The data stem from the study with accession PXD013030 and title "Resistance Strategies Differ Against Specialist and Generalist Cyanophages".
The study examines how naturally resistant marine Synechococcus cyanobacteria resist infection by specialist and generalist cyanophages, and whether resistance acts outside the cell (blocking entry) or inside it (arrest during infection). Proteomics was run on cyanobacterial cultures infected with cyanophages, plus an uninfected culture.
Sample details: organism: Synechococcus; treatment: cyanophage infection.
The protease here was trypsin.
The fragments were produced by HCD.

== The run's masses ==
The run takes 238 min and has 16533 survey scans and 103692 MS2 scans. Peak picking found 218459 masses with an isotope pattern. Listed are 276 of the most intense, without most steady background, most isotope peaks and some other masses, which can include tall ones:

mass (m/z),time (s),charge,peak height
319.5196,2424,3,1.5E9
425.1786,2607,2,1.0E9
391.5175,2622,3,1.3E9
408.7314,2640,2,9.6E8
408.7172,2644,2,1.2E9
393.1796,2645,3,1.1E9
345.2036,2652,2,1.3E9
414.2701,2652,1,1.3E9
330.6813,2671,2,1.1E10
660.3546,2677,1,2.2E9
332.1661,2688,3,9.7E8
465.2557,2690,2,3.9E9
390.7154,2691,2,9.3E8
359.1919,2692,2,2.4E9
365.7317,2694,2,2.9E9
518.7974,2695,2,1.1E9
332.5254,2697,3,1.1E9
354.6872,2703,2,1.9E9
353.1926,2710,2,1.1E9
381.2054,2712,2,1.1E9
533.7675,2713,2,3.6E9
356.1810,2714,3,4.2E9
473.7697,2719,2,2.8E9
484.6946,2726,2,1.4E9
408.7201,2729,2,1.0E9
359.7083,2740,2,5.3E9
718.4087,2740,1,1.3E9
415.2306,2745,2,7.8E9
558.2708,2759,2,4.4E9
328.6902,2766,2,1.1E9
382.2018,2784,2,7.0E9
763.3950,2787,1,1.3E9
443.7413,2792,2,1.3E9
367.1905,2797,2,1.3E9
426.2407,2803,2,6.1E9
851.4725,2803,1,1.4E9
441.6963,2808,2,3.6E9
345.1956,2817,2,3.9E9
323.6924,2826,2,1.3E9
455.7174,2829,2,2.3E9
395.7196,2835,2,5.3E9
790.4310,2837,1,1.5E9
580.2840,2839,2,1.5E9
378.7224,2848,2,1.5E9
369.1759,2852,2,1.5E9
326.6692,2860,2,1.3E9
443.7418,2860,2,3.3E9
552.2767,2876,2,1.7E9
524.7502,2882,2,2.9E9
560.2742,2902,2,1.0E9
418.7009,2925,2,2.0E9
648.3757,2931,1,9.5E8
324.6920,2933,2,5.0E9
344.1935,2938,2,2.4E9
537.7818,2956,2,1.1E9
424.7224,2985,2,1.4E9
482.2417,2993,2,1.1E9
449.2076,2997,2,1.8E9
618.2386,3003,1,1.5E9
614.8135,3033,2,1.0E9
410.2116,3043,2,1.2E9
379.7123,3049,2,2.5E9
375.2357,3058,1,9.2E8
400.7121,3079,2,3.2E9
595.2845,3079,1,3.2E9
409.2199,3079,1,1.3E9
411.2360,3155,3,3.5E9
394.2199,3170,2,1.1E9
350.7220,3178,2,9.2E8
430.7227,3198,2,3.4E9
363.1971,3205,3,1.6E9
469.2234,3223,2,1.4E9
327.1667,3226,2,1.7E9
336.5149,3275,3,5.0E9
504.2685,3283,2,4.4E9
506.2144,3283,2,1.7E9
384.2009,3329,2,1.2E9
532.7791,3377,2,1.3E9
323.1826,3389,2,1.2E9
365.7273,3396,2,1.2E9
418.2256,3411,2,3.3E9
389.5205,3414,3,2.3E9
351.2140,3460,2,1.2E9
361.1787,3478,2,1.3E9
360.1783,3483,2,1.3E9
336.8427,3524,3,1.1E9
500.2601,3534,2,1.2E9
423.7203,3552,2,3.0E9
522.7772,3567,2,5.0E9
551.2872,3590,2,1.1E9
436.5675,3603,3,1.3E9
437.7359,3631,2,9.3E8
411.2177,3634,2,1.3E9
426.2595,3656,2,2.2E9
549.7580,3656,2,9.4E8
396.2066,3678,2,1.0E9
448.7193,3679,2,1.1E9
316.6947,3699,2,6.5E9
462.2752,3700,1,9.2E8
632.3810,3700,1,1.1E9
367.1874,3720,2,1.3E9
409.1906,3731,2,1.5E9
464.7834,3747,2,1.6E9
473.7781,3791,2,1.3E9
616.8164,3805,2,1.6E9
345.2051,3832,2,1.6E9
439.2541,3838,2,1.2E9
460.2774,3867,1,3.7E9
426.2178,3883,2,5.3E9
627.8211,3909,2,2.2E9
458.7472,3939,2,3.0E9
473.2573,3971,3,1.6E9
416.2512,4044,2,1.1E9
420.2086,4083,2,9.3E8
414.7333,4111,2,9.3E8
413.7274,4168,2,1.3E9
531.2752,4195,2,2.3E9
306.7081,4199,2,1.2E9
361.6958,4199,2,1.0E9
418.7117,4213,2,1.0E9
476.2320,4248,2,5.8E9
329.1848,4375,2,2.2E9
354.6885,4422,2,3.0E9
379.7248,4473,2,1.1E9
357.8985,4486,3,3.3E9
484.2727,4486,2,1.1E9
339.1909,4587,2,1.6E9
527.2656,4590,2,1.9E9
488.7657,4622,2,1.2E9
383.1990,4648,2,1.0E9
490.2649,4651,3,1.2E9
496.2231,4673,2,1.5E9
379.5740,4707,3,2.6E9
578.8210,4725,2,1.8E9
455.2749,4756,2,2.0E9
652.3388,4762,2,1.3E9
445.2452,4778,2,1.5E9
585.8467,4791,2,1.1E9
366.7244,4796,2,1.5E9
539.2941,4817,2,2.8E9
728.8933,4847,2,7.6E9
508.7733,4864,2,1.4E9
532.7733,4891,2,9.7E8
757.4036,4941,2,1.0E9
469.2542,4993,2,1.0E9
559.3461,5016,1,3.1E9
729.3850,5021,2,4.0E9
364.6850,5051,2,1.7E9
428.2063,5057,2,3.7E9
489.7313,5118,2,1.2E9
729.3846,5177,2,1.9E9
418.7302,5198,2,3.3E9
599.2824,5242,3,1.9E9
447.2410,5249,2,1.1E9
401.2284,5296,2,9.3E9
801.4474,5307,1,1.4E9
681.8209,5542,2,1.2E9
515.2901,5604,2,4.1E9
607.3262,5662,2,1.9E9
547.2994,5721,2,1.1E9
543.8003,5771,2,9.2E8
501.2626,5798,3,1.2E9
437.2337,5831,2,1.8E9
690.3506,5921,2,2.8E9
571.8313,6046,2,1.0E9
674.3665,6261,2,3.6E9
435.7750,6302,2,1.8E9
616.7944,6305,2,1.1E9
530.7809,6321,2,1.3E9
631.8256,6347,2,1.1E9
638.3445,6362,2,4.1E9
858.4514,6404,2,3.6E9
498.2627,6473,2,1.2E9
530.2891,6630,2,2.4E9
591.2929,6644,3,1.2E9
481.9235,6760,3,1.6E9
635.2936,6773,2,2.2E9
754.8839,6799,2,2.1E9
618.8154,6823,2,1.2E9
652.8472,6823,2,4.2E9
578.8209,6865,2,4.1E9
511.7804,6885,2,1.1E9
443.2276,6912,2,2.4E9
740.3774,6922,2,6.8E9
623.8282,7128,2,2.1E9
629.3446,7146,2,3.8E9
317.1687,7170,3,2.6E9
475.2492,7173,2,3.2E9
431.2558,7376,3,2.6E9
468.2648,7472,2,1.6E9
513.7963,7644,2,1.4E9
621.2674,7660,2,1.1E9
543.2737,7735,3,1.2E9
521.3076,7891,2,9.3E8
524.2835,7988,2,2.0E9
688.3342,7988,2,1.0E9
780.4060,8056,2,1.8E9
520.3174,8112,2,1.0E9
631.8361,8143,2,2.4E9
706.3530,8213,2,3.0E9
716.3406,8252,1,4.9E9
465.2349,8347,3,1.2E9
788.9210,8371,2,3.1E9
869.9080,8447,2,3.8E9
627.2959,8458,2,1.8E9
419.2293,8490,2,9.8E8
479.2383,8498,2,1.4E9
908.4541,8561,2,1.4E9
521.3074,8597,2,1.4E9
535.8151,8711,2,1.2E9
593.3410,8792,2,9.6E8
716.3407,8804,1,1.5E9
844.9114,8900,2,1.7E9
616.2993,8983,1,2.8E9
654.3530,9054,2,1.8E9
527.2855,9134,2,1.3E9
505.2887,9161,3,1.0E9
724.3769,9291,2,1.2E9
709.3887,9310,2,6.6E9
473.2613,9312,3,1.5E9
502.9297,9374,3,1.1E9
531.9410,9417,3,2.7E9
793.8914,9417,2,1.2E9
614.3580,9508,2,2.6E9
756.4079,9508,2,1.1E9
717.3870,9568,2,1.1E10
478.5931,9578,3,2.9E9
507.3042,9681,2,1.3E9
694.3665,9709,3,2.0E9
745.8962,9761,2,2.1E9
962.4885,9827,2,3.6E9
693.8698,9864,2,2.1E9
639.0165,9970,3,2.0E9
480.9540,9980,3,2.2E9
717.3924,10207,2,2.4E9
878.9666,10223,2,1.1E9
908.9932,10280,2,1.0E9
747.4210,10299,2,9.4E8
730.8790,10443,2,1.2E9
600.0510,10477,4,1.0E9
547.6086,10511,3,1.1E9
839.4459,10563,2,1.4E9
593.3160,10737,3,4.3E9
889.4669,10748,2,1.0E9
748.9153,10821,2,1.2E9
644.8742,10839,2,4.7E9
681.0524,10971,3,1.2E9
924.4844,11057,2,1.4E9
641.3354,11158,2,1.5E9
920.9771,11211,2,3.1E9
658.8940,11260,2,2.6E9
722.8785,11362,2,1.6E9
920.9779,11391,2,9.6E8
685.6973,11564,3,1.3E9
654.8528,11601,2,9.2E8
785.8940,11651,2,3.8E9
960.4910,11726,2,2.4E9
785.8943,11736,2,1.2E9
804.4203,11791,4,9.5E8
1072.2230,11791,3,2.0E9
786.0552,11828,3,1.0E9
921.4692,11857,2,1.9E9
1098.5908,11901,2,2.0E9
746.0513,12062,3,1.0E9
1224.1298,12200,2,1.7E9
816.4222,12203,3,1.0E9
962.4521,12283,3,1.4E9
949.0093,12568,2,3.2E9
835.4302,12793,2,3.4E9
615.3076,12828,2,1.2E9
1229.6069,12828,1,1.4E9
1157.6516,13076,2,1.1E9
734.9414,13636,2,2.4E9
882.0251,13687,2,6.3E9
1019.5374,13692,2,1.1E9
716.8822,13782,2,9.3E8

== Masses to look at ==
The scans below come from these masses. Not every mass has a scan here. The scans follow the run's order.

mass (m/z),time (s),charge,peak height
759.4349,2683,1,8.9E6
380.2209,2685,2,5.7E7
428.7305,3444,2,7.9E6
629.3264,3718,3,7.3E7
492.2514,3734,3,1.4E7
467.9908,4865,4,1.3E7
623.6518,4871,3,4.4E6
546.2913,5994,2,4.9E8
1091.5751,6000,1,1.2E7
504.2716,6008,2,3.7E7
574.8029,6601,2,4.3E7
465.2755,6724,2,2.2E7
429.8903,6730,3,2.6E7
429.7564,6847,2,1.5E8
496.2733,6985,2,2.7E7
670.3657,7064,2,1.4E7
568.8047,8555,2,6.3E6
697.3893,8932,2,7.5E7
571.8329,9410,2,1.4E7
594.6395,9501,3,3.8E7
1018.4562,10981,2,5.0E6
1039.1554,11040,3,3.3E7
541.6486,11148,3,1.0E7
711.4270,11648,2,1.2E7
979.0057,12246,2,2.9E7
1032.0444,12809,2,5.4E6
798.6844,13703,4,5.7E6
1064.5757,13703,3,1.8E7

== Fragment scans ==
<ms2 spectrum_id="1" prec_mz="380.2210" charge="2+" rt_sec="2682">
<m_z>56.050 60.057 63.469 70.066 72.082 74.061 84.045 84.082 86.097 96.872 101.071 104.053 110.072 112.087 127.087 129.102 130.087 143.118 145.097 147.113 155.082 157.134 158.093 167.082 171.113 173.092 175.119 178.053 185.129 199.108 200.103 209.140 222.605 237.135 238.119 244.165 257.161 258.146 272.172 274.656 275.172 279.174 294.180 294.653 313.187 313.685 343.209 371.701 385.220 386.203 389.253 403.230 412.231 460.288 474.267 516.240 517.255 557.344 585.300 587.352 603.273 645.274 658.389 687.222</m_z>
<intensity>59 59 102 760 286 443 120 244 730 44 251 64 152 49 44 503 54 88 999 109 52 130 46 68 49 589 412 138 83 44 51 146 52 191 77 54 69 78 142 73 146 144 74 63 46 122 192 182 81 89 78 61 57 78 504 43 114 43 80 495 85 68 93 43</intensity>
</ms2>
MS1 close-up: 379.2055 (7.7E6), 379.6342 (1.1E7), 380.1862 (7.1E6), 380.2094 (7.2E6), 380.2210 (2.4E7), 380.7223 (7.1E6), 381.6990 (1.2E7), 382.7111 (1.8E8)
Marked peaks: 147.113 is y1 +K | 275.172 is y2 +Q | 403.230 is y3 +Q | 474.267 is y4 +A | 587.352 is y5 +I | 294.180 is y5^2 | 658.389 is y6 +A | 173.092 is b2 +TA | 129.102 is y1-18 | 130.087 is y1-17 | 257.161 is y2-18 | 258.146 is y2-17 | 385.220 is y3-18 | 386.203 is y3-17 | 155.082 is b2-18 | 74.061 is a1 | 145.097 is a2 | 157.134 is int. AI-28 | 185.129 is int. AI | 200.103 is int. AQ | 313.187 is int. IAQ | 84.045 is immonium Q-17 | 84.082 is immonium K-17 | 86.097 is immonium L/I | 101.071 is immonium Q
Best hit: TAIAQQK
Posterior probability: 99%

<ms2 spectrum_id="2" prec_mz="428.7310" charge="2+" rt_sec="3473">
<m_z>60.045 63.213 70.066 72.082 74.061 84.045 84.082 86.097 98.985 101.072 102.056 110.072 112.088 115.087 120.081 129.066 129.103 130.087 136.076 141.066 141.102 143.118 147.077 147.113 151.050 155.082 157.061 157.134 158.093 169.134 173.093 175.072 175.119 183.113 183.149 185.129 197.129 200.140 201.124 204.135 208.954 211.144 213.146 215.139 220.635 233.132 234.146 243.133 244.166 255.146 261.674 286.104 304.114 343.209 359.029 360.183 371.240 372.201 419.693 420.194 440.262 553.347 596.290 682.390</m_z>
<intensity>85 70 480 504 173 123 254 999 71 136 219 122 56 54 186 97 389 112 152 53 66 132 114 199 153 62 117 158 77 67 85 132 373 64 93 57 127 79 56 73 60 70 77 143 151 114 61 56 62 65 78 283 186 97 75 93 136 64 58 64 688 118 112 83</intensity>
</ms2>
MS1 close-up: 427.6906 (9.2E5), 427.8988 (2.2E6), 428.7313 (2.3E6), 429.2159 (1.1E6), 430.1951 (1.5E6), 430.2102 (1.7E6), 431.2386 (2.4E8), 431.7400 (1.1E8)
Marked peaks: 175.119 is y1 +R | 343.209 is y3 +PA | 440.262 is y4 +P | 220.635 is y4^2 | 553.347 is y5 +L | 682.390 is y6 +E | 175.072 is b2 +SS | 304.114 is b3 +E | 158.093 is y1-17 | 157.061 is b2-18 | 286.104 is b3-18 | 60.045 is a1 | 147.077 is a2 | 183.149 is int. LP-28 | 211.144 is int. LP | 215.139 is int. EL-28 | 243.133 is int. EL | 70.066 is immonium P | 84.045 is immonium E-18 | 86.097 is immonium L/I | 102.056 is immonium E | 112.088 is immonium R-17
Best hit: SSELPPAR
Posterior probability: 99%

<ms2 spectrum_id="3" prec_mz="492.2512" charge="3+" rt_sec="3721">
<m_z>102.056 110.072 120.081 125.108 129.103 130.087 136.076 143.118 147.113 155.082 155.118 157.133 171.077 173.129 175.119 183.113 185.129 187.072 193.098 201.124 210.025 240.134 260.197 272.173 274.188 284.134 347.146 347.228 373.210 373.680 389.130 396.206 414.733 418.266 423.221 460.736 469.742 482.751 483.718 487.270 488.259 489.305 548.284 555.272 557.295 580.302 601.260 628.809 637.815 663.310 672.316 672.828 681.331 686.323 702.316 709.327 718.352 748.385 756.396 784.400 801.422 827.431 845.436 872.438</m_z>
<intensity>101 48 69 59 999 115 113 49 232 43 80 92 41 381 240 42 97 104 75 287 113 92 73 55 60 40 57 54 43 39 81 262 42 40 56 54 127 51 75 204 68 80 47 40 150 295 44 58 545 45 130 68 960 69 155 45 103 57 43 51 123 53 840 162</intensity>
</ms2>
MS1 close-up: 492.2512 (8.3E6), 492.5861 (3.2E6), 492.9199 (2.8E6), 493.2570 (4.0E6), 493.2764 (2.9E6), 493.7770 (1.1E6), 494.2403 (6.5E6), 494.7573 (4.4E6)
Marked peaks: 147.113 is y1 +K | 260.197 is y2 +L | 347.228 is y3 +S | 418.266 is y4 +A | 489.305 is y5 +A | 748.385 is y8 +GSD | 845.436 is y9 +P | 423.221 is y9^2 | 487.270 is y10^2 +K | 580.302 is y12^2 +GE | 637.815 is y13^2 +D | 681.331 is y14^2 +S | 201.124 is b2 +LS | 129.103 is y1-18 | 130.087 is y1-17 | 827.431 is y9-18 | 628.809 is y13-18^2 | 183.113 is b2-18 | 173.129 is a2 | 155.082 is int. PG | 187.072 is int. GE | 389.130 is int. SDGE | 102.056 is immonium E
Best hit: LSDGEKPGSDAASLK
Posterior probability: 99%

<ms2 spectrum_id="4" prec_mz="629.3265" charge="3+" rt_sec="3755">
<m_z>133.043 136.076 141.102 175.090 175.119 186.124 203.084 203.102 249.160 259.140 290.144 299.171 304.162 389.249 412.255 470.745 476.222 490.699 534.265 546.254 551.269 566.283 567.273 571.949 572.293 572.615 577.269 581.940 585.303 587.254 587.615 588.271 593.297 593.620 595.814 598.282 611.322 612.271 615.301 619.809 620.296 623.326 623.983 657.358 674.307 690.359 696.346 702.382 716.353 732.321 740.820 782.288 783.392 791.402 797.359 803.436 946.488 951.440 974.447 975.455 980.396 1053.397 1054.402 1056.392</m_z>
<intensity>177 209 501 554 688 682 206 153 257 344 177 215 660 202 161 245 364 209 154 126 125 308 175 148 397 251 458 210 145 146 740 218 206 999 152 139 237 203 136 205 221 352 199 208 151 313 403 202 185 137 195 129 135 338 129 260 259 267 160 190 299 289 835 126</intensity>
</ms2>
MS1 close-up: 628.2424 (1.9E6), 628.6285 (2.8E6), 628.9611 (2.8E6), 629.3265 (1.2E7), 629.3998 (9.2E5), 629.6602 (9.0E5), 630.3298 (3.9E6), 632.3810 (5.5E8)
Marked peaks: 175.119 is y1 +R | 304.162 is y2 +E | 702.382 is y6 | 803.436 is y7 +T | 470.745 is y8^2 +H | 595.814 is y10^2 +IH | 696.346 is b6 | 946.488 is b8 +IH | 619.809 is b11-17^2 | 783.392 is b14-17^2 | 623.326 is precursor-18^3
Best hit: QRPQADIHHTAVIDER
Posterior probability: 90%

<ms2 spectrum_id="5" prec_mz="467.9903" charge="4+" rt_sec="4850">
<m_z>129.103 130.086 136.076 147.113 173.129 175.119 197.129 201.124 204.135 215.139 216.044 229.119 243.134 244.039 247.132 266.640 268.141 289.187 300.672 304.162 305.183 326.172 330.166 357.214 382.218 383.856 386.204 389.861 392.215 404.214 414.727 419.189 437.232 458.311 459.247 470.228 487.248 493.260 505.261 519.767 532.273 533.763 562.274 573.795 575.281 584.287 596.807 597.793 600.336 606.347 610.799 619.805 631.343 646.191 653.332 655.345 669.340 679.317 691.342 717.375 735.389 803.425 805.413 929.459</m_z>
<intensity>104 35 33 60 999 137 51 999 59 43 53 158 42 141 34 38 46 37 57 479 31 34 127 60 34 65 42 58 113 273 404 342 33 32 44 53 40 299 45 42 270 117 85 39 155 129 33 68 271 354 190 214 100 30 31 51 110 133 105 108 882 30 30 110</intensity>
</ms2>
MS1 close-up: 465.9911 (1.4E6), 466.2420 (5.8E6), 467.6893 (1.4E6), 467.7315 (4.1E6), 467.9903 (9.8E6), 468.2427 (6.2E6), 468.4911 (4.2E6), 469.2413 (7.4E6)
Compared with scan 4, this peptide measures about 17.03 Da lighter. Recurring here: scan 4's y1, y2 and y7. Moved by the same mass: scan 4's b6 to 679.317, b8 to 929.459.
Marked peaks: 175.119 is y1 +R | 304.162 is y2 +E | 419.189 is y3 +D | 532.273 is y4 +I | 266.640 is y4^2 | 631.343 is y5 +V | 803.425 is y7 +TA | 653.332 is y11^2 | 268.141 is b2 +(pyro)-QR | 247.132 is b4^2 +PQ | 679.317 is b6 +AD | 929.459 is b8 +IH | 533.763 is b9^2 +H | 584.287 is b10^2 +T | 389.861 is b10^3 | 619.805 is b11^2 +A | 669.340 is b12^2 +V | 575.281 is b10-18^2 | 610.799 is b11-18^2 | 717.375 is b13-17^2 | 382.218 is int. RPQ
Best hit: (pyro)-QRPQADIHHTAVIDER
Posterior probability: 99%

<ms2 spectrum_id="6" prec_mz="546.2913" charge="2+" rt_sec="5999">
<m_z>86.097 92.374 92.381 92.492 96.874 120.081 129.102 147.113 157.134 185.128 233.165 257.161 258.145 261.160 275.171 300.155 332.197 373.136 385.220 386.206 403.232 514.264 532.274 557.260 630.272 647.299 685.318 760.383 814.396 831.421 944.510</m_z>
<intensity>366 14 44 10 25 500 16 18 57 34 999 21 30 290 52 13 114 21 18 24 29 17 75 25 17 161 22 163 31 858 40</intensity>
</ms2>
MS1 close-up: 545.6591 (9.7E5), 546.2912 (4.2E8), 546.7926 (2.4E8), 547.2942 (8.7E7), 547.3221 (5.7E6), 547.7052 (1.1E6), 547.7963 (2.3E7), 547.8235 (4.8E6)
Marked peaks: 147.113 is y1 +K | 275.171 is y2 +Q | 403.232 is y3 +Q | 532.274 is y4 +E | 647.299 is y5 +D | 760.383 is y6 +L | 831.421 is y7 +A | 944.510 is y8 +I | 261.160 is b2 +FI | 332.197 is b3 +A | 129.102 is y1-18 | 257.161 is y2-18 | 258.145 is y2-17 | 385.220 is y3-18 | 386.206 is y3-17 | 514.264 is y4-18 | 630.272 is y5-17 | 814.396 is y7-17 | 233.165 is a2 | 157.134 is int. IA-28 | 185.128 is int. IA | 300.155 is int. ALD | 373.136 is int. DEQ | 86.097 is immonium L/I | 120.081 is immonium F
Best hit: FIALDEQQK
Posterior probability: 99%

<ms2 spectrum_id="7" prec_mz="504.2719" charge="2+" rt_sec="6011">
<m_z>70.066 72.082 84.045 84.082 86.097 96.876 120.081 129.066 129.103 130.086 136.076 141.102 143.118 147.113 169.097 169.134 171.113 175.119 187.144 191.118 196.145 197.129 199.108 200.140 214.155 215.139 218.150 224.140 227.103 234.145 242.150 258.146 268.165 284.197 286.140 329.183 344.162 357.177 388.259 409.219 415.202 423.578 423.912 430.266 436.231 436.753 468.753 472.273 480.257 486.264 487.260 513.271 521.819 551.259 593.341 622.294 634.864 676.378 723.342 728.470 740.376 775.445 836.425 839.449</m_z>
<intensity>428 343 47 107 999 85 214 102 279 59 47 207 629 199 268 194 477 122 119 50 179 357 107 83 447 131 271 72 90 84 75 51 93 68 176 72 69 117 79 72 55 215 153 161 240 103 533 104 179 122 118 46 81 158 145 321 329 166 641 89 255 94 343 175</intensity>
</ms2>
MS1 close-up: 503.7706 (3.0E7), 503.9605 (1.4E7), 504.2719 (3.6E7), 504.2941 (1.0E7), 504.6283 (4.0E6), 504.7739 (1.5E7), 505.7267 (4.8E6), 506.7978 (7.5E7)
Marked peaks: 175.119 is y1 +R | 409.219 is y3 +AY | 480.257 is y4 +A | 593.341 is y5 +L | 740.376 is y6 +M(ox) | 839.449 is y7 +V | 468.753 is y8^2 +P | 169.097 is b2 +AP | 268.165 is b3 +V | 415.202 is b4 +M(ox) | 676.378 is y6-64 | 775.445 is y7-64 | 436.753 is y8-64^2 | 141.102 is a2 | 472.273 is precursor-64^2 | 344.162 is int. PVM(ox) | 70.066 is immonium P | 72.082 is immonium V | 86.097 is immonium L/I | 136.076 is immonium Y
Best hit: APVM(ox)LAAYR
Posterior probability: 99%
Likely interfering peptide: AVITADGGFR (2+, m/z 503.77): 171.113 is b2 | 284.197 is b3 | 436.231 is y4 | 551.259 is y5 | 622.294 is y6 | 723.342 is y7 | 836.425 is y8

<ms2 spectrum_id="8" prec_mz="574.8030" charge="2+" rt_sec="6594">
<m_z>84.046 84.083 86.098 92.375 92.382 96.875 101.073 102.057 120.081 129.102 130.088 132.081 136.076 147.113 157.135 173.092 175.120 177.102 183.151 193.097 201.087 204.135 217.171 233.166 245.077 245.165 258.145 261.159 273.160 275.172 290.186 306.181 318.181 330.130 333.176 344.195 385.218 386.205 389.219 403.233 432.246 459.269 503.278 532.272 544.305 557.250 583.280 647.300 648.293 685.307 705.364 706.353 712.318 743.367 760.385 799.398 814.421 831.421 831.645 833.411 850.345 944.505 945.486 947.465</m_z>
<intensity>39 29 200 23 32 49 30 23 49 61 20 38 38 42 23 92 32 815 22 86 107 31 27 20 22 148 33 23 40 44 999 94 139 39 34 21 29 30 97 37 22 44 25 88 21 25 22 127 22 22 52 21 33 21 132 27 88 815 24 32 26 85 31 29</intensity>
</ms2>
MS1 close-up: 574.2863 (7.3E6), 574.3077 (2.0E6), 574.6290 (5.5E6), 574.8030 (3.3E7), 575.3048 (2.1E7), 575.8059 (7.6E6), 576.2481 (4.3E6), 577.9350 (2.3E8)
Compared with scan 6, the neutral mass is about 57.02 Da heavier. Recurring here: scan 6's y1, y2, y3, y4, y5, y6, y7 and y8. Moved by the same mass: that scan's b2 to 318.181, b3 to 389.219.
Marked peaks: 147.113 is y1 +K | 275.172 is y2 +Q | 403.233 is y3 +Q | 532.272 is y4 +E | 647.300 is y5 +D | 760.385 is y6 +L | 831.421 is y7 +A | 944.505 is y8 +I | 318.181 is b2 +(cam)-FI | 389.219 is b3 +A | 129.102 is y1-18 | 130.088 is y1-17 | 258.145 is y2-17 | 385.218 is y3-18 | 386.205 is y3-17 | 177.102 is a1 | 290.186 is a2 | 245.077 is int. DE | 86.098 is immonium L/I | 120.081 is immonium F
Best hit: (cam)-FIALDEQQK
Posterior probability: 85%
Next best: something else [15%]

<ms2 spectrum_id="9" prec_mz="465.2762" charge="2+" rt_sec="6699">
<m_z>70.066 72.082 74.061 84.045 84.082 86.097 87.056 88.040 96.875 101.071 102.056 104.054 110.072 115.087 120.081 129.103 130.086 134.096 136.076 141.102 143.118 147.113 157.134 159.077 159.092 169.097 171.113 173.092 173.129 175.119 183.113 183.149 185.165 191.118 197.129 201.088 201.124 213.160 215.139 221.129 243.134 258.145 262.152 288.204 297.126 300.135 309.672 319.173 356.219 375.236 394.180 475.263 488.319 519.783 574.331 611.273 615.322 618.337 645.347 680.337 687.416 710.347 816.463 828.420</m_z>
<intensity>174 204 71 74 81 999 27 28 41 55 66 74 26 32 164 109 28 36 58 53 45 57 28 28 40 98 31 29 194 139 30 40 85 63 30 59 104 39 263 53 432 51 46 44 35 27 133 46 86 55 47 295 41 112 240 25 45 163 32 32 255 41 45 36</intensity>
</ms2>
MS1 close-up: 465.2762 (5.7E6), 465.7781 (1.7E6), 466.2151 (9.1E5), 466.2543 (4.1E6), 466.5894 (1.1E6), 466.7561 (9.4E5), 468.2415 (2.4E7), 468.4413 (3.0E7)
Marked peaks: 175.119 is y1 +R | 262.152 is y2 +S | 319.173 is y3 +G | 475.263 is y5 +GV | 574.331 is y6 +V | 687.416 is y7 +I | 816.463 is y8 +E | 243.134 is b2 +LE | 356.219 is b3 +I | 215.139 is a2 | 185.165 is int. IV-28 | 213.160 is int. IV | 72.082 is immonium V | 84.045 is immonium E-18 | 86.097 is immonium L/I | 102.056 is immonium E
Best hit: LEIVGVGSR
Posterior probability: 99%

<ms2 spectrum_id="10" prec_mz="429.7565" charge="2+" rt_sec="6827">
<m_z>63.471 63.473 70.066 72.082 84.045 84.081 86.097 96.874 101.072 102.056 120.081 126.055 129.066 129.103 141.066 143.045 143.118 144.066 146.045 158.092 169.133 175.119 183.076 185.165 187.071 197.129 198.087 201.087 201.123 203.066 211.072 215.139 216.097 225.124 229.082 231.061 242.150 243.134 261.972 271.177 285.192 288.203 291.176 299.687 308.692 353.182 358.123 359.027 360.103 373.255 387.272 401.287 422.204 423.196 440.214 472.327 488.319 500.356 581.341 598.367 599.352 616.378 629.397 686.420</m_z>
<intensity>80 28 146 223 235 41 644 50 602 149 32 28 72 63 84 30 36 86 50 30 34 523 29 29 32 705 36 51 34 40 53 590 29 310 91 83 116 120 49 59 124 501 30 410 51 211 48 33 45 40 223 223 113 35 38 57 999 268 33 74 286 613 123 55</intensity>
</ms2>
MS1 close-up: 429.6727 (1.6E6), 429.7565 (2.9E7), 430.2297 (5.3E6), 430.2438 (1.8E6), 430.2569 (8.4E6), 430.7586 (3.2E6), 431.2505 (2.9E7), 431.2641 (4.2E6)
Marked peaks: 175.119 is y1 +R | 288.203 is y2 +L | 401.287 is y3 +L | 488.319 is y4 +S | 616.378 is y5 +Q | 308.692 is y5^2 | 243.134 is b2 +EL | 158.092 is y1-17 | 271.177 is y2-17 | 598.367 is y5-18 | 599.352 is y5-17 | 299.687 is y5-18^2 | 225.124 is b2-18 | 353.182 is b3-18 | 440.214 is b4-18 | 102.056 is a1 | 215.139 is a2 | 198.087 is int. QS-18 | 201.123 is int. SL | 216.097 is int. QS | 242.150 is int. LQ | 84.045 is immonium E-18 | 86.097 is immonium L/I | 101.072 is immonium Q
Best hit: ELQSLLR
Posterior probability: 99%

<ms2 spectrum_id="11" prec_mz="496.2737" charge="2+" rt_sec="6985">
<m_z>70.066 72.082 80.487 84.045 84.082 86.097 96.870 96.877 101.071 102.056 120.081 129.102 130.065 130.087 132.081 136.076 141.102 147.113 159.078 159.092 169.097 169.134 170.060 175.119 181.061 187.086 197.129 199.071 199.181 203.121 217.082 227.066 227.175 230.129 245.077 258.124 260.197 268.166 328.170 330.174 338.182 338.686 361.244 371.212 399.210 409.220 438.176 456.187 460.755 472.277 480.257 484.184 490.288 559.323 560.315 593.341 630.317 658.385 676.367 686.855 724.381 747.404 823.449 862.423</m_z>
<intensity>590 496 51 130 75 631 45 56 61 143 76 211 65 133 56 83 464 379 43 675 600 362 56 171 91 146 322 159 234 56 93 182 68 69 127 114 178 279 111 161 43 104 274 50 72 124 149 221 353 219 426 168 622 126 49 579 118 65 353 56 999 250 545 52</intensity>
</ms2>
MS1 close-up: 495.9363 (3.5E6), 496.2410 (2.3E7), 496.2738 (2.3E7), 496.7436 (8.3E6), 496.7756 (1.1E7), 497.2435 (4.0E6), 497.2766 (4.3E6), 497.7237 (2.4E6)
Against scan 7, the neutral mass is about 16.00 Da lighter. Recurring here: that scan's b2, b3, y1, y3, y4 and y5. Moved by the same mass, divided by the ion's charge: scan 7's b4 to 399.210, y6 to 724.381, y7 to 823.449, y8^2 to 460.755.
Marked peaks: 175.119 is y1 +R | 338.182 is y2 +Y | 409.220 is y3 +A | 480.257 is y4 +A | 593.341 is y5 +L | 724.381 is y6 +M | 823.449 is y7 +V | 460.755 is y8^2 +P | 169.097 is b2 +AP | 268.166 is b3 +V | 399.210 is b4 +M | 141.102 is a2 | 371.212 is a4 | 169.134 is int. PV-28 | 197.129 is int. PV | 328.170 is int. PVM | 70.066 is immonium P | 72.082 is immonium V | 86.097 is immonium L/I | 136.076 is immonium Y
Best hit: APVMLAAYR
Posterior probability: 99%
Likely interfering peptide: EDAWETLK (2+, m/z 496.24): 147.113 is y1 | 245.077 is b2 | 260.197 is y2 | 361.244 is y3 | 490.288 is y4 | 676.367 is y5 | 747.404 is y6

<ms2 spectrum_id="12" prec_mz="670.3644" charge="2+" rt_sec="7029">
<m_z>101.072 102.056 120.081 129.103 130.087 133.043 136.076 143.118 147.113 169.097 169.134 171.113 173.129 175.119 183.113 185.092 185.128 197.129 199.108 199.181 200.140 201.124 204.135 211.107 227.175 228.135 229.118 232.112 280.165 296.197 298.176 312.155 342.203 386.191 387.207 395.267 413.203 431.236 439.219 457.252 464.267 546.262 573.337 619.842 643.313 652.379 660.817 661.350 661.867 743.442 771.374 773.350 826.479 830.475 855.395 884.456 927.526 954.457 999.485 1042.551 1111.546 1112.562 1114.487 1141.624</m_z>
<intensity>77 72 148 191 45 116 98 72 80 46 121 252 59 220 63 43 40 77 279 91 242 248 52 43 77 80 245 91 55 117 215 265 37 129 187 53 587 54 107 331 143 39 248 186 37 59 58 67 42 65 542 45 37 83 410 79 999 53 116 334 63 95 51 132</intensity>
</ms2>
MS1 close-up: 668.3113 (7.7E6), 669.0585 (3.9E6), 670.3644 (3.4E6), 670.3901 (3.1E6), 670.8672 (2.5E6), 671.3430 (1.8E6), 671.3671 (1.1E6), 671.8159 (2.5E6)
Marked peaks: 175.119 is y1 +R | 573.337 is y5 | 743.442 is y7 +GL | 830.475 is y8 +S | 927.526 is y9 +P | 464.267 is y9^2 | 1042.551 is y10 +D | 1141.624 is y11 +V | 619.842 is y12^2 +P | 199.108 is b2 +TP | 298.176 is b3 +V | 413.203 is b4 +D | 280.165 is b3-18 | 171.113 is a2 | 169.134 is int. PV-28 | 173.129 is int. TV-28 | 183.113 is int. TV-18 | 185.092 is int. PS | 197.129 is int. PV | 201.124 is int. TV | 312.155 is int. PVD
Best hit: TPVDPSGLPTVTR
Posterior probability: 99%
Likely interfering peptide: EVIDLPQDAANR (2+, m/z 670.84): 229.118 is b2 | 342.203 is b3 | 431.236 is y4 | 546.262 is y5 | 771.374 is y7 | 884.456 is y8 | 999.485 is y9

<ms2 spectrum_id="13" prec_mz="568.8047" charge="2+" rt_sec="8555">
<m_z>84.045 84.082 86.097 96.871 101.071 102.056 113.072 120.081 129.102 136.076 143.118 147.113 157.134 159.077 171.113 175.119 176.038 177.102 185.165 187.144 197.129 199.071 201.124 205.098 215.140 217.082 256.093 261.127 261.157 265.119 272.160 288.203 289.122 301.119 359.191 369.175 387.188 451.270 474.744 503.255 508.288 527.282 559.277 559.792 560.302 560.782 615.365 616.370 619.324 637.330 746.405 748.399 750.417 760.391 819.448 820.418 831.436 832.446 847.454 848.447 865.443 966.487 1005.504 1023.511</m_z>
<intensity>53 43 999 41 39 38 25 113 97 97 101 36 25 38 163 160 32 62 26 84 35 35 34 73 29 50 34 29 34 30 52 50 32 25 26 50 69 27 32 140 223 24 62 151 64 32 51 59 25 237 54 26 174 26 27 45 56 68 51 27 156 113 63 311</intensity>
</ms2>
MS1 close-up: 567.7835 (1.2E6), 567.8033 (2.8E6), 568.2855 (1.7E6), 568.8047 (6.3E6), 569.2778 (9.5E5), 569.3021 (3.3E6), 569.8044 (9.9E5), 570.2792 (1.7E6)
Marked peaks: 175.119 is y1 +R | 288.203 is y2 +I | 451.270 is y3 +Y | 508.288 is y4 +G | 637.330 is y5 +E | 750.417 is y6 +L | 865.443 is y7 +D | 966.487 is y8 +T | 1023.511 is y9 +G | 171.113 is b2 +IG | 272.160 is b3 +T | 387.188 is b4 +D | 619.324 is y5-18 | 474.744 is y8-18^2 | 1005.504 is y9-18 | 503.255 is y9-18^2 | 369.175 is b4-18 | 143.118 is a2 | 359.191 is a4 | 559.792 is precursor-18^2 | 159.077 is int. GT | 199.071 is int. TD-18 | 217.082 is int. TD | 84.045 is immonium E-18 | 86.097 is immonium L/I | 102.056 is immonium E | 136.076 is immonium Y
Best hit: IGTDLEGYIR
Posterior probability: 99%

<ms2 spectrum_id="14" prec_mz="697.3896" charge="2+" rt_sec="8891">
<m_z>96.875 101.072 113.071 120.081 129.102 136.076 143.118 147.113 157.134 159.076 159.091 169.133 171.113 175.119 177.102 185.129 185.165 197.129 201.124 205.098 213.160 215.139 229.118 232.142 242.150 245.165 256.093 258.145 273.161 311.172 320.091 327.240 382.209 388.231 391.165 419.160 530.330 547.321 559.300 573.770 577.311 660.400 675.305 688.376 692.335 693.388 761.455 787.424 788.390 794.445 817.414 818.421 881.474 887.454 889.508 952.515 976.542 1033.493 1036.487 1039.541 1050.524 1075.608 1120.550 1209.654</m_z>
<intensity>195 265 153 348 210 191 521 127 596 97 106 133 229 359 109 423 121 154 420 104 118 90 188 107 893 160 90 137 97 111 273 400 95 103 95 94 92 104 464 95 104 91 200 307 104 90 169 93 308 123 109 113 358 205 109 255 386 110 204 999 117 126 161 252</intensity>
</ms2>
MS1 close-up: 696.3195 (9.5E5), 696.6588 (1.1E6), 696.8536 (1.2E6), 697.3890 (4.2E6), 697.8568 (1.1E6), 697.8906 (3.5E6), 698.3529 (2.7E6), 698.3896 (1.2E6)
Marked peaks: 147.113 is y1 +K | 530.330 is y5 | 693.388 is y6 +Y | 794.445 is y7 +T | 881.474 is y8 +S | 952.515 is y9 +A | 1039.541 is y10 +S | 1209.654 is y12 +GI | 185.129 is b2 +AL | 242.150 is b3 +G | 129.102 is y1-18 | 157.134 is a2 | 258.145 is int. GIS | 101.072 is immonium Q | 136.076 is immonium Y
Best hit: ALGISASTYAQALK
Posterior probability: 99%

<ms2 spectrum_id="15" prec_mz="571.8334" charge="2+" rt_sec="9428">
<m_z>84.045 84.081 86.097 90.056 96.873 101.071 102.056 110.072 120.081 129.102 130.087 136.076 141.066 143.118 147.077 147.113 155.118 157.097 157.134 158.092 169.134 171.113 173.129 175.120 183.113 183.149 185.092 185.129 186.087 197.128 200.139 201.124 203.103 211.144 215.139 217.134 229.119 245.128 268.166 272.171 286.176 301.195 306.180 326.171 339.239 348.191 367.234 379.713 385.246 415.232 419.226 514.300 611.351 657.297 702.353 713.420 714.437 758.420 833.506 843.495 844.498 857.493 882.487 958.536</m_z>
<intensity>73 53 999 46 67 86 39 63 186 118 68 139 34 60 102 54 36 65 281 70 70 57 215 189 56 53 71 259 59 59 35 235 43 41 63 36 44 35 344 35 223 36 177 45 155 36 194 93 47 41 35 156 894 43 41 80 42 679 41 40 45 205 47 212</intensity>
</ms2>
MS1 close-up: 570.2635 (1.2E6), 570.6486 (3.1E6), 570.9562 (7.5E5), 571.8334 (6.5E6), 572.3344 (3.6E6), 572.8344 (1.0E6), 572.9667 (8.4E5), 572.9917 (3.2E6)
Marked peaks: 175.120 is y1 +R | 514.300 is y4 +PIE | 611.351 is y5 +P | 306.180 is y5^2 | 758.420 is y6 +F | 379.713 is y6^2 | 857.493 is y7 +V | 958.536 is y8 +T | 185.129 is b2 +AL | 286.176 is b3 +T | 385.246 is b4 +V | 158.092 is y1-17 | 268.166 is b3-18 | 367.234 is b4-18 | 157.134 is a2 | 173.129 is int. TV-28 | 183.113 is int. TV-18 | 183.149 is int. PI-28 | 197.128 is int. LT-18 | 201.124 is int. TV | 211.144 is int. PI | 215.139 is int. LT | 217.134 is int. FP-28 | 245.128 is int. FP | 348.191 is int. TVF | 84.045 is immonium E-18 | 86.097 is immonium L/I | 102.056 is immonium E | 120.081 is immonium F
Best hit: ALTVFPPIER
Posterior probability: 99%

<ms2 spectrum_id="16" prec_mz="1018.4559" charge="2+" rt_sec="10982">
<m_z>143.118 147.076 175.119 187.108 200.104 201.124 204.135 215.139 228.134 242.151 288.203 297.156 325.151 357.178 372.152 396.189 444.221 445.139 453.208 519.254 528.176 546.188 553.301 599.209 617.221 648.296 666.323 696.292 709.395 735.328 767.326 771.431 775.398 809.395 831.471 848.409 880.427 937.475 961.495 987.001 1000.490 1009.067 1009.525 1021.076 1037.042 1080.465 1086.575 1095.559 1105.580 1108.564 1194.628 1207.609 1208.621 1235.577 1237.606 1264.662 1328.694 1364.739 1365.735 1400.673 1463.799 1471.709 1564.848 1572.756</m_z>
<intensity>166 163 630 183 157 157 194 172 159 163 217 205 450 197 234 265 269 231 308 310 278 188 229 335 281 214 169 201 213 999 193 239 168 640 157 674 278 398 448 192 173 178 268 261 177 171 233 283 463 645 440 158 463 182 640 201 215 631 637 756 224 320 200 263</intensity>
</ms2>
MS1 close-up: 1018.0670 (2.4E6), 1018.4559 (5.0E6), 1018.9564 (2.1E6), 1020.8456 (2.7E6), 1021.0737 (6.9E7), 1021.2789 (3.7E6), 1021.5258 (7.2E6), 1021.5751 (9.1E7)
Marked peaks: 175.119 is y1 +R | 519.254 is y4 +SQE | 648.296 is y5 +E | 735.328 is y6 +S | 848.409 is y7 +L | 961.495 is y8 +L | 1108.564 is y9 +F | 1237.606 is y10 +E | 1400.673 is y11 +Y | 1471.709 is y12 +A | 1572.756 is y13 +T | 445.139 is b4-18 | 546.188 is b5-18 | 617.221 is b6-18
Best hit: EEGM(ox)TAYEFLLSESQER as its M+1 isotope
Posterior probability: 99%

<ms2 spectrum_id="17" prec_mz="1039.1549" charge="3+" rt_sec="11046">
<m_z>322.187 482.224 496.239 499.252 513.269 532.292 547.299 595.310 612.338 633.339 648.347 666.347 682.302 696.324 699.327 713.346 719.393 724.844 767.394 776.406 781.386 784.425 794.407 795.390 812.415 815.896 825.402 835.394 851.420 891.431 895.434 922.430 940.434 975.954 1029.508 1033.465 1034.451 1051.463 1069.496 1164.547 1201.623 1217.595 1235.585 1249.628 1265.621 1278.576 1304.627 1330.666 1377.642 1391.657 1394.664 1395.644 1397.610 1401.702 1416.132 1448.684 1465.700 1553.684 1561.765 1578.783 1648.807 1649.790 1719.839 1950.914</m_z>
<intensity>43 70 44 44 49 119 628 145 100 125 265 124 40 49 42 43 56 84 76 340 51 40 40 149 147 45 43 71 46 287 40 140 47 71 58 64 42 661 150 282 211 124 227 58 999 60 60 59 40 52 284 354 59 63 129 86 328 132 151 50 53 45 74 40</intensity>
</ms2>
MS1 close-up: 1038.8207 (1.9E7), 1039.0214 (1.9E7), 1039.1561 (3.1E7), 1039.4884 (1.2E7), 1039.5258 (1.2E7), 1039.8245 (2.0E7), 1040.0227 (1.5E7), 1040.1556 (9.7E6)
Marked peaks: 322.187 is y2 +FR | 547.299 is y4 +PQ | 648.347 is y5 +T | 776.406 is y7 +GA | 891.431 is y8 +D | 1051.463 is y9 +C(cam) | 1164.547 is y10 +I | 1235.585 is y11 +A | 1553.684 is y14 +SAC(cam) | 1416.132 is y25^2 | 1217.595 is b10 | 1304.627 is b11 +S | 1391.657 is b12 +S | 1448.684 is b13 +G | 724.844 is b13^2 | 1561.765 is b14 +I | 781.386 is b14^2 | 1648.807 is b15 +S | 1719.839 is b16 +A | 940.434 is b17^2 +C(cam) | 1950.914 is b18 +A | 975.954 is b18^2 | 851.420 is b8-17 | 815.896 is b15-18^2
Best hit: LGLPSEDRYWSSGISAC(cam)AIC(cam)DGATPQFR as its M+1 isotope
Posterior probability: 99%

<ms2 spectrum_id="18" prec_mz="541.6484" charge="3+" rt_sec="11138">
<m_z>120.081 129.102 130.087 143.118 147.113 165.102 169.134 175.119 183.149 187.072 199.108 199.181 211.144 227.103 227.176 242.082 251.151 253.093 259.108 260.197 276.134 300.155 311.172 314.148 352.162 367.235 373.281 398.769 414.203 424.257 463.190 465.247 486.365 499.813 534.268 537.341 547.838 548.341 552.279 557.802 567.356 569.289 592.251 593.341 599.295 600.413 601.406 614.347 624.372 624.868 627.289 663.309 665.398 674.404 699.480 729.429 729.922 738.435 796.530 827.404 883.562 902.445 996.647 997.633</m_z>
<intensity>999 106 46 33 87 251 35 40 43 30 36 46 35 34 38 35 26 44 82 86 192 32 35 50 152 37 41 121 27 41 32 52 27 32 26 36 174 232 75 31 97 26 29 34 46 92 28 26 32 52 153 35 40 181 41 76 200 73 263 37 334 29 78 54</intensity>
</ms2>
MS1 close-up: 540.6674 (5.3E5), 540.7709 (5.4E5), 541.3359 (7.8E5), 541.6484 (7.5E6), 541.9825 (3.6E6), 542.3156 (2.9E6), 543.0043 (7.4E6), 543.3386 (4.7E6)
Marked peaks: 147.113 is y1 +K | 260.197 is y2 +L | 373.281 is y3 +L | 486.365 is y4 +L | 600.413 is y5 +N | 699.480 is y6 +V | 796.530 is y7 +P | 398.769 is y7^2 | 883.562 is y8 +S | 996.647 is y9 +I | 567.356 is y10^2 +H | 624.868 is y11^2 +D | 674.404 is y12^2 +V | 738.435 is y13^2 +Q | 276.134 is b2 +FQ | 627.289 is b5 +VDH | 314.148 is b5^2 | 827.404 is b7 +IS | 414.203 is b7^2 | 569.289 is b10^2 +PVN | 129.102 is y1-18 | 130.087 is y1-17 | 665.398 is y12-18^2 | 729.429 is y13-18^2 | 259.108 is b2-17 | 599.295 is a5 | 199.181 is int. LL-28 | 227.176 is int. LL | 251.151 is int. HI | 253.093 is int. DH | 311.172 is int. PVN | 352.162 is int. VDH | 424.257 is int. PVNL | 465.247 is int. VDHI | 537.341 is int. PVNLL | 120.081 is immonium F
Best hit: FQVDHISPVNLLLK
Posterior probability: 99%

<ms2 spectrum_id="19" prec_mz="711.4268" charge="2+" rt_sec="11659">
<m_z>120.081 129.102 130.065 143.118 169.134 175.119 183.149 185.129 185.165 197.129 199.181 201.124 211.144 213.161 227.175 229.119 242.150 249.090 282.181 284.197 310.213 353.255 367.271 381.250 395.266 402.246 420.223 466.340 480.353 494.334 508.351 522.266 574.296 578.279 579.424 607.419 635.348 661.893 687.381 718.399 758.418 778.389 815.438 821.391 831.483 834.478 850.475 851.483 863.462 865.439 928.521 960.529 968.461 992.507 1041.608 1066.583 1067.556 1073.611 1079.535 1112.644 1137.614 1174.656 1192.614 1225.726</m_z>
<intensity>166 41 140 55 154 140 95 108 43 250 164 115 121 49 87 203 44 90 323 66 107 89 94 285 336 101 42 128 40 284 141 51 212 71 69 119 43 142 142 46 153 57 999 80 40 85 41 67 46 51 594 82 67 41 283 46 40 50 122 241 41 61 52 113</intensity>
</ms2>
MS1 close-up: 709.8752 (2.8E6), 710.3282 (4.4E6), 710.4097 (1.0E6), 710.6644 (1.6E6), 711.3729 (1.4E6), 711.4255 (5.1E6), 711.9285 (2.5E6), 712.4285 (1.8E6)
Marked peaks: 175.119 is y1 +R | 402.246 is y3 +QV | 574.296 is y5 +GD | 687.381 is y6 +L | 758.418 is y7 +A | 815.438 is y8 +G | 928.521 is y9 +I | 1041.608 is y10 +L | 1112.644 is y11 +A | 1225.726 is y12 +L | 661.893 is y13^2 +P | 197.129 is b2 +VP | 310.213 is b3 +L | 381.250 is b4 +A | 494.334 is b5 +L | 607.419 is b6 +I | 169.134 is a2 | 353.255 is a4 | 466.340 is a5 | 579.424 is a6 | 183.149 is int. PL-28 | 185.129 is int. LA | 199.181 is int. LI-28 | 211.144 is int. PL | 227.175 is int. LI | 242.150 is int. IGA | 282.181 is int. PLA | 284.197 is int. LIG | 395.266 is int. PLAL | 508.351 is int. PLALI
Best hit: VPLALIGALGDQVR
Posterior probability: 99%

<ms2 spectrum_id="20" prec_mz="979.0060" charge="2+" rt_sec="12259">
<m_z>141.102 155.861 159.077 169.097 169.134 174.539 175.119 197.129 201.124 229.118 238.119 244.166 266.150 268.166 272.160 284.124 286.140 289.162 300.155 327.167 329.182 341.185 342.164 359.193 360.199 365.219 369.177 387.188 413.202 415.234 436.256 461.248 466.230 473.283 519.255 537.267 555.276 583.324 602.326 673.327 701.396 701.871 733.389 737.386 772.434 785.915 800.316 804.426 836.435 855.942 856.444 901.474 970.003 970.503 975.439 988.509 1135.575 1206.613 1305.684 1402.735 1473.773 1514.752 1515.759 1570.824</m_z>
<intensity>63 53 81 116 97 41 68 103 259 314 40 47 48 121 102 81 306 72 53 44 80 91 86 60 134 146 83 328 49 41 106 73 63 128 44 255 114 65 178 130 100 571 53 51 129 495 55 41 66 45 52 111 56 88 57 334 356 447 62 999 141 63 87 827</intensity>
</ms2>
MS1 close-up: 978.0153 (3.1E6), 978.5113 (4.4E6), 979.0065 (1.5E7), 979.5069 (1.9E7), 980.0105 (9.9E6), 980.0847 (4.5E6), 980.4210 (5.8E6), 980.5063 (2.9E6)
Marked peaks: 175.119 is y1 +R | 289.162 is y2 +N | 360.199 is y3 +A | 473.283 is y4 +L | 602.326 is y5 +E | 701.396 is y6 +V | 772.434 is y7 +A | 901.474 is y8 +E | 988.509 is y9 +S | 1135.575 is y10 +F | 1206.613 is y11 +A | 1305.684 is y12 +V | 1402.735 is y13 +P | 701.871 is y13^2 | 1473.773 is y14 +A | 737.386 is y14^2 | 1570.824 is y15 +P | 785.915 is y15^2 | 836.435 is y16^2 +T | 229.118 is b2 +DL | 286.140 is b3 +G | 387.188 is b4 +T | 555.276 is b6 +PA | 855.942 is y17-18^2 | 856.444 is y17-17^2 | 369.177 is b4-18 | 466.230 is b5-18 | 537.267 is b6-18 | 733.389 is b8-18 | 804.426 is b9-18 | 201.124 is a2 | 359.193 is a4 | 970.003 is precursor-18^2 | 141.102 is int. PA-28 | 159.077 is int. GT | 169.097 is int. PA | 169.134 is int. PV-28 | 197.129 is int. PV | 266.150 is int. PAP | 268.166 is int. APV | 272.160 is int. LGT | 300.155 is int. EAV | 327.167 is int. GTPA | 365.219 is int. PAPV | 415.234 is int. PVAF | 436.256 is int. PAPVA | 583.324 is int. PAPVAF | 970.503 is precursor-18^2 isotope
Best hit: DLGTPAPVAFSEAVELANR
Posterior probability: 99%

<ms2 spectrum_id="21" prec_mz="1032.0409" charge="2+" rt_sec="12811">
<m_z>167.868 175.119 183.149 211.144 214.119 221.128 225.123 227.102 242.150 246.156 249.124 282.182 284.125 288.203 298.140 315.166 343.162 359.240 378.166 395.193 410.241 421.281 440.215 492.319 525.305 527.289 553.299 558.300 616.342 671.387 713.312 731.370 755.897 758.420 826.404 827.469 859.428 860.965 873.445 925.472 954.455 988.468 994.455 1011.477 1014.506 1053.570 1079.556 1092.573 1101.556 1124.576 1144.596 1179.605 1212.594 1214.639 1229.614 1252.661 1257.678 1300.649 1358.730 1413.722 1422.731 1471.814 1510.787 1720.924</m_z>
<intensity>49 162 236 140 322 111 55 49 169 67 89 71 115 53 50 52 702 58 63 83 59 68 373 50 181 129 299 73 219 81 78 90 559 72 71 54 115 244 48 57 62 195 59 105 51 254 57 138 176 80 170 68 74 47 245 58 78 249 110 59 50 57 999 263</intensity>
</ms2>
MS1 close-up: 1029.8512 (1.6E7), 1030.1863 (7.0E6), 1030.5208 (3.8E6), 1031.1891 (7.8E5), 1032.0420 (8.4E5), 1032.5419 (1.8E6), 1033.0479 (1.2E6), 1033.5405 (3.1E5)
Marked peaks: 175.119 is y1 +R | 246.156 is y2 +A | 359.240 is y3 +L | 616.342 is y6 +GAE | 731.370 is y7 +D | 859.428 is y8 +Q | 988.468 is y9 +E | 1101.556 is y10 +L | 1229.614 is y11 +Q | 1300.649 is y12 +A | 1413.722 is y13 +L | 1510.787 is y14 +P | 755.897 is y14^2 | 1720.924 is y16 +PL | 860.965 is y16^2 | 214.119 is b2 +(cam)-VG | 343.162 is b3 +E | 440.215 is b4 +P | 553.299 is b5 +L | 1212.594 is y11-17 | 315.166 is a3 | 525.305 is a5 | 183.149 is int. PL-28 | 211.144 is int. PL | 227.102 is int. EP | 242.150 is int. QL | 282.182 is int. PLA | 284.125 is int. GEP | 410.241 is int. PLAQ | 421.281 is int. PLPL | 492.319 is int. PLPLA
Best hit: (cam)-VGEPLPLAQLEQDGAELAR
Posterior probability: 75%
Next best: something else [25%]

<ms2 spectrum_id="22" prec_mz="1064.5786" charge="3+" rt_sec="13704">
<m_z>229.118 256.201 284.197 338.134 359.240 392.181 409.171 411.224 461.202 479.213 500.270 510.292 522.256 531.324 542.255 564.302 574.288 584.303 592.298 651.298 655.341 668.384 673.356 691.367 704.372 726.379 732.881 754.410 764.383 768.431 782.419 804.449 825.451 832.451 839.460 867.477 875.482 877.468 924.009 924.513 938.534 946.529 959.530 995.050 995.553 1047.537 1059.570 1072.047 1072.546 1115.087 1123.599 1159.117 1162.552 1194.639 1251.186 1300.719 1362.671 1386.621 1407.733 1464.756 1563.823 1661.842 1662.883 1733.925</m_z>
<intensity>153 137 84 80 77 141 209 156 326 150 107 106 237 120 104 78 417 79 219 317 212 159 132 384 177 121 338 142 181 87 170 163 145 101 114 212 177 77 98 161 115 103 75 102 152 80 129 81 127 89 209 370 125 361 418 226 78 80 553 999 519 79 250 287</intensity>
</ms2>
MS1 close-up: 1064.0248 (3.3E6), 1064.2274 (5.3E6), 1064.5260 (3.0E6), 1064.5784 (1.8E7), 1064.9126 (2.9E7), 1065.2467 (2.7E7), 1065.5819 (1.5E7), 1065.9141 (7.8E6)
Marked peaks: 359.240 is y3 +ALR | 531.324 is y5 +AT | 668.384 is y6 +H | 1407.733 is y14 | 704.372 is y14^2 | 1464.756 is y15 +G | 732.881 is y15^2 | 1563.823 is y16 +V | 782.419 is y16^2 | 1662.883 is y17 +V | 1733.925 is y18 +A | 924.009 is y19^2 +I | 959.530 is y20^2 +A | 995.050 is y21^2 +A | 1059.570 is y22^2 +E | 1123.599 is y23^2 +Q | 1159.117 is y24^2 +A | 1194.639 is y25^2 +A | 1251.186 is y26^2 +L | 1300.719 is y27^2 +V | 229.118 is b2 +DL | 392.181 is b3 +Y | 479.213 is b4 +S | 592.298 is b5 +L | 691.367 is b6 +V | 804.449 is b7 +L | 875.482 is b8 +A | 946.529 is b9 +A | 1115.087 is y23-17^2 | 461.202 is b4-18 | 574.288 is b5-18 | 673.356 is b6-18 | 564.302 is a5 | 284.197 is int. VLA | 924.513 is y19^2 isotope | 995.553 is y21^2 isotope
Best hit: DLYSLVLAAQEAAIAVVGPGGTAEQVHATALR
Posterior probability: 99%

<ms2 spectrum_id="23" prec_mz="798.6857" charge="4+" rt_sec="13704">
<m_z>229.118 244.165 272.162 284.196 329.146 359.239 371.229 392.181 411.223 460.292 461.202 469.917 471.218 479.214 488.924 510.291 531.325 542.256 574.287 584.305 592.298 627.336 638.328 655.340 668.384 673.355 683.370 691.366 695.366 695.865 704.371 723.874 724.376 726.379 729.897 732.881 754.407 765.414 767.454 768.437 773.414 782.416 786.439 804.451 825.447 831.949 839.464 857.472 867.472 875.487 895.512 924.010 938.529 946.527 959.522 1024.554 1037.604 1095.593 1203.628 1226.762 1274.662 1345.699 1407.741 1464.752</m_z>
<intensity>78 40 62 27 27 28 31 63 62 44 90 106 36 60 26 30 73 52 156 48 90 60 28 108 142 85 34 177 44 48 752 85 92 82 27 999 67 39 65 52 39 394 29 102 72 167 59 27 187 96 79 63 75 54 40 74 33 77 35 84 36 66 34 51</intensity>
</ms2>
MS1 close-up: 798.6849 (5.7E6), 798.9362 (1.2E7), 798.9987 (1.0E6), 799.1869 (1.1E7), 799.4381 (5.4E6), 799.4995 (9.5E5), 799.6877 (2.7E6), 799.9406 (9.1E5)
Same neutral mass as scan 22, at another charge and at about the same time. Recurring here: scan 22's y6, y14, y14^2, y15, y15^2, y16^2, y19^2 and y20^2.
Marked peaks: 359.239 is y3 +ALR | 460.292 is y4 +T | 531.325 is y5 +A | 668.384 is y6 +H | 767.454 is y7 +V | 895.512 is y8 +Q | 1024.554 is y9 +E | 1095.593 is y10 +A | 627.336 is y12^2 +GT | 1407.741 is y14 +PG | 704.371 is y14^2 | 469.917 is y14^3 | 1464.752 is y15 +G | 732.881 is y15^2 | 488.924 is y15^3 | 782.416 is y16^2 +V | 831.949 is y17^2 +V | 867.472 is y18^2 +A | 924.010 is y19^2 +I | 959.522 is y20^2 +A | 229.118 is b2 +DL | 392.181 is b3 +Y | 479.214 is b4 +S | 592.298 is b5 +L | 691.366 is b6 +V | 804.451 is b7 +L | 875.487 is b8 +A | 946.527 is b9 +A | 1203.628 is b11 +QE | 1274.662 is b12 +A | 1345.699 is b13 +A | 695.366 is y14-18^2 | 723.874 is y15-18^2 | 773.414 is y16-18^2 | 461.202 is b4-18 | 574.287 is b5-18 | 673.355 is b6-18 | 786.439 is b7-18 | 857.472 is b8-18 | 284.196 is int. VLA | 329.146 is int. AQE | 695.865 is y14-18^2 isotope | 724.376 is y15-18^2 isotope
Best hit: DLYSLVLAAQEAAIAVVGPGGTAEQVHATALR
Posterior probability: 99%

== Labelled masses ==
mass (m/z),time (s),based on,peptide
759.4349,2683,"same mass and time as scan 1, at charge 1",TAIAQQK
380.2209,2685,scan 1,TAIAQQK
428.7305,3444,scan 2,SSELPPAR
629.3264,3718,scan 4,QRPQADIHHTAVIDER
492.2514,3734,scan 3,LSDGEKPGSDAASLK
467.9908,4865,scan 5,(pyro)-QRPQADIHHTAVIDER
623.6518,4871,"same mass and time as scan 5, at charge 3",(pyro)-QRPQADIHHTAVIDER
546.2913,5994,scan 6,FIALDEQQK
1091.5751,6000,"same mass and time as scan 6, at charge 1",FIALDEQQK
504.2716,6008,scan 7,APVM(ox)LAAYR
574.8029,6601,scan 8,(cam)-FIALDEQQK
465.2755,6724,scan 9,LEIVGVGSR
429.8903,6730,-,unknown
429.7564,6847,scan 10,ELQSLLR
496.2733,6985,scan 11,APVMLAAYR
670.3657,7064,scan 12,TPVDPSGLPTVTR
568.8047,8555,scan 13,IGTDLEGYIR
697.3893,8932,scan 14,ALGISASTYAQALK
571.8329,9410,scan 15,ALTVFPPIER
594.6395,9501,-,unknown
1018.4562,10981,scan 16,EEGM(ox)TAYEFLLSESQER as its M+1 isotope
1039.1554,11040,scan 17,LGLPSEDRYWSSGISAC(cam)AIC(cam)DGATPQFR as its M+1 isotope
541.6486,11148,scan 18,FQVDHISPVNLLLK
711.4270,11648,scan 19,VPLALIGALGDQVR
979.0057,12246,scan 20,DLGTPAPVAFSEAVELANR
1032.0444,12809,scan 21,(cam)-VGEPLPLAQLEQDGAELAR (uncertain)
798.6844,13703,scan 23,DLYSLVLAAQEAAIAVVGPGGTAEQVHATALR
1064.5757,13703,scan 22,DLYSLVLAAQEAAIAVVGPGGTAEQVHATALR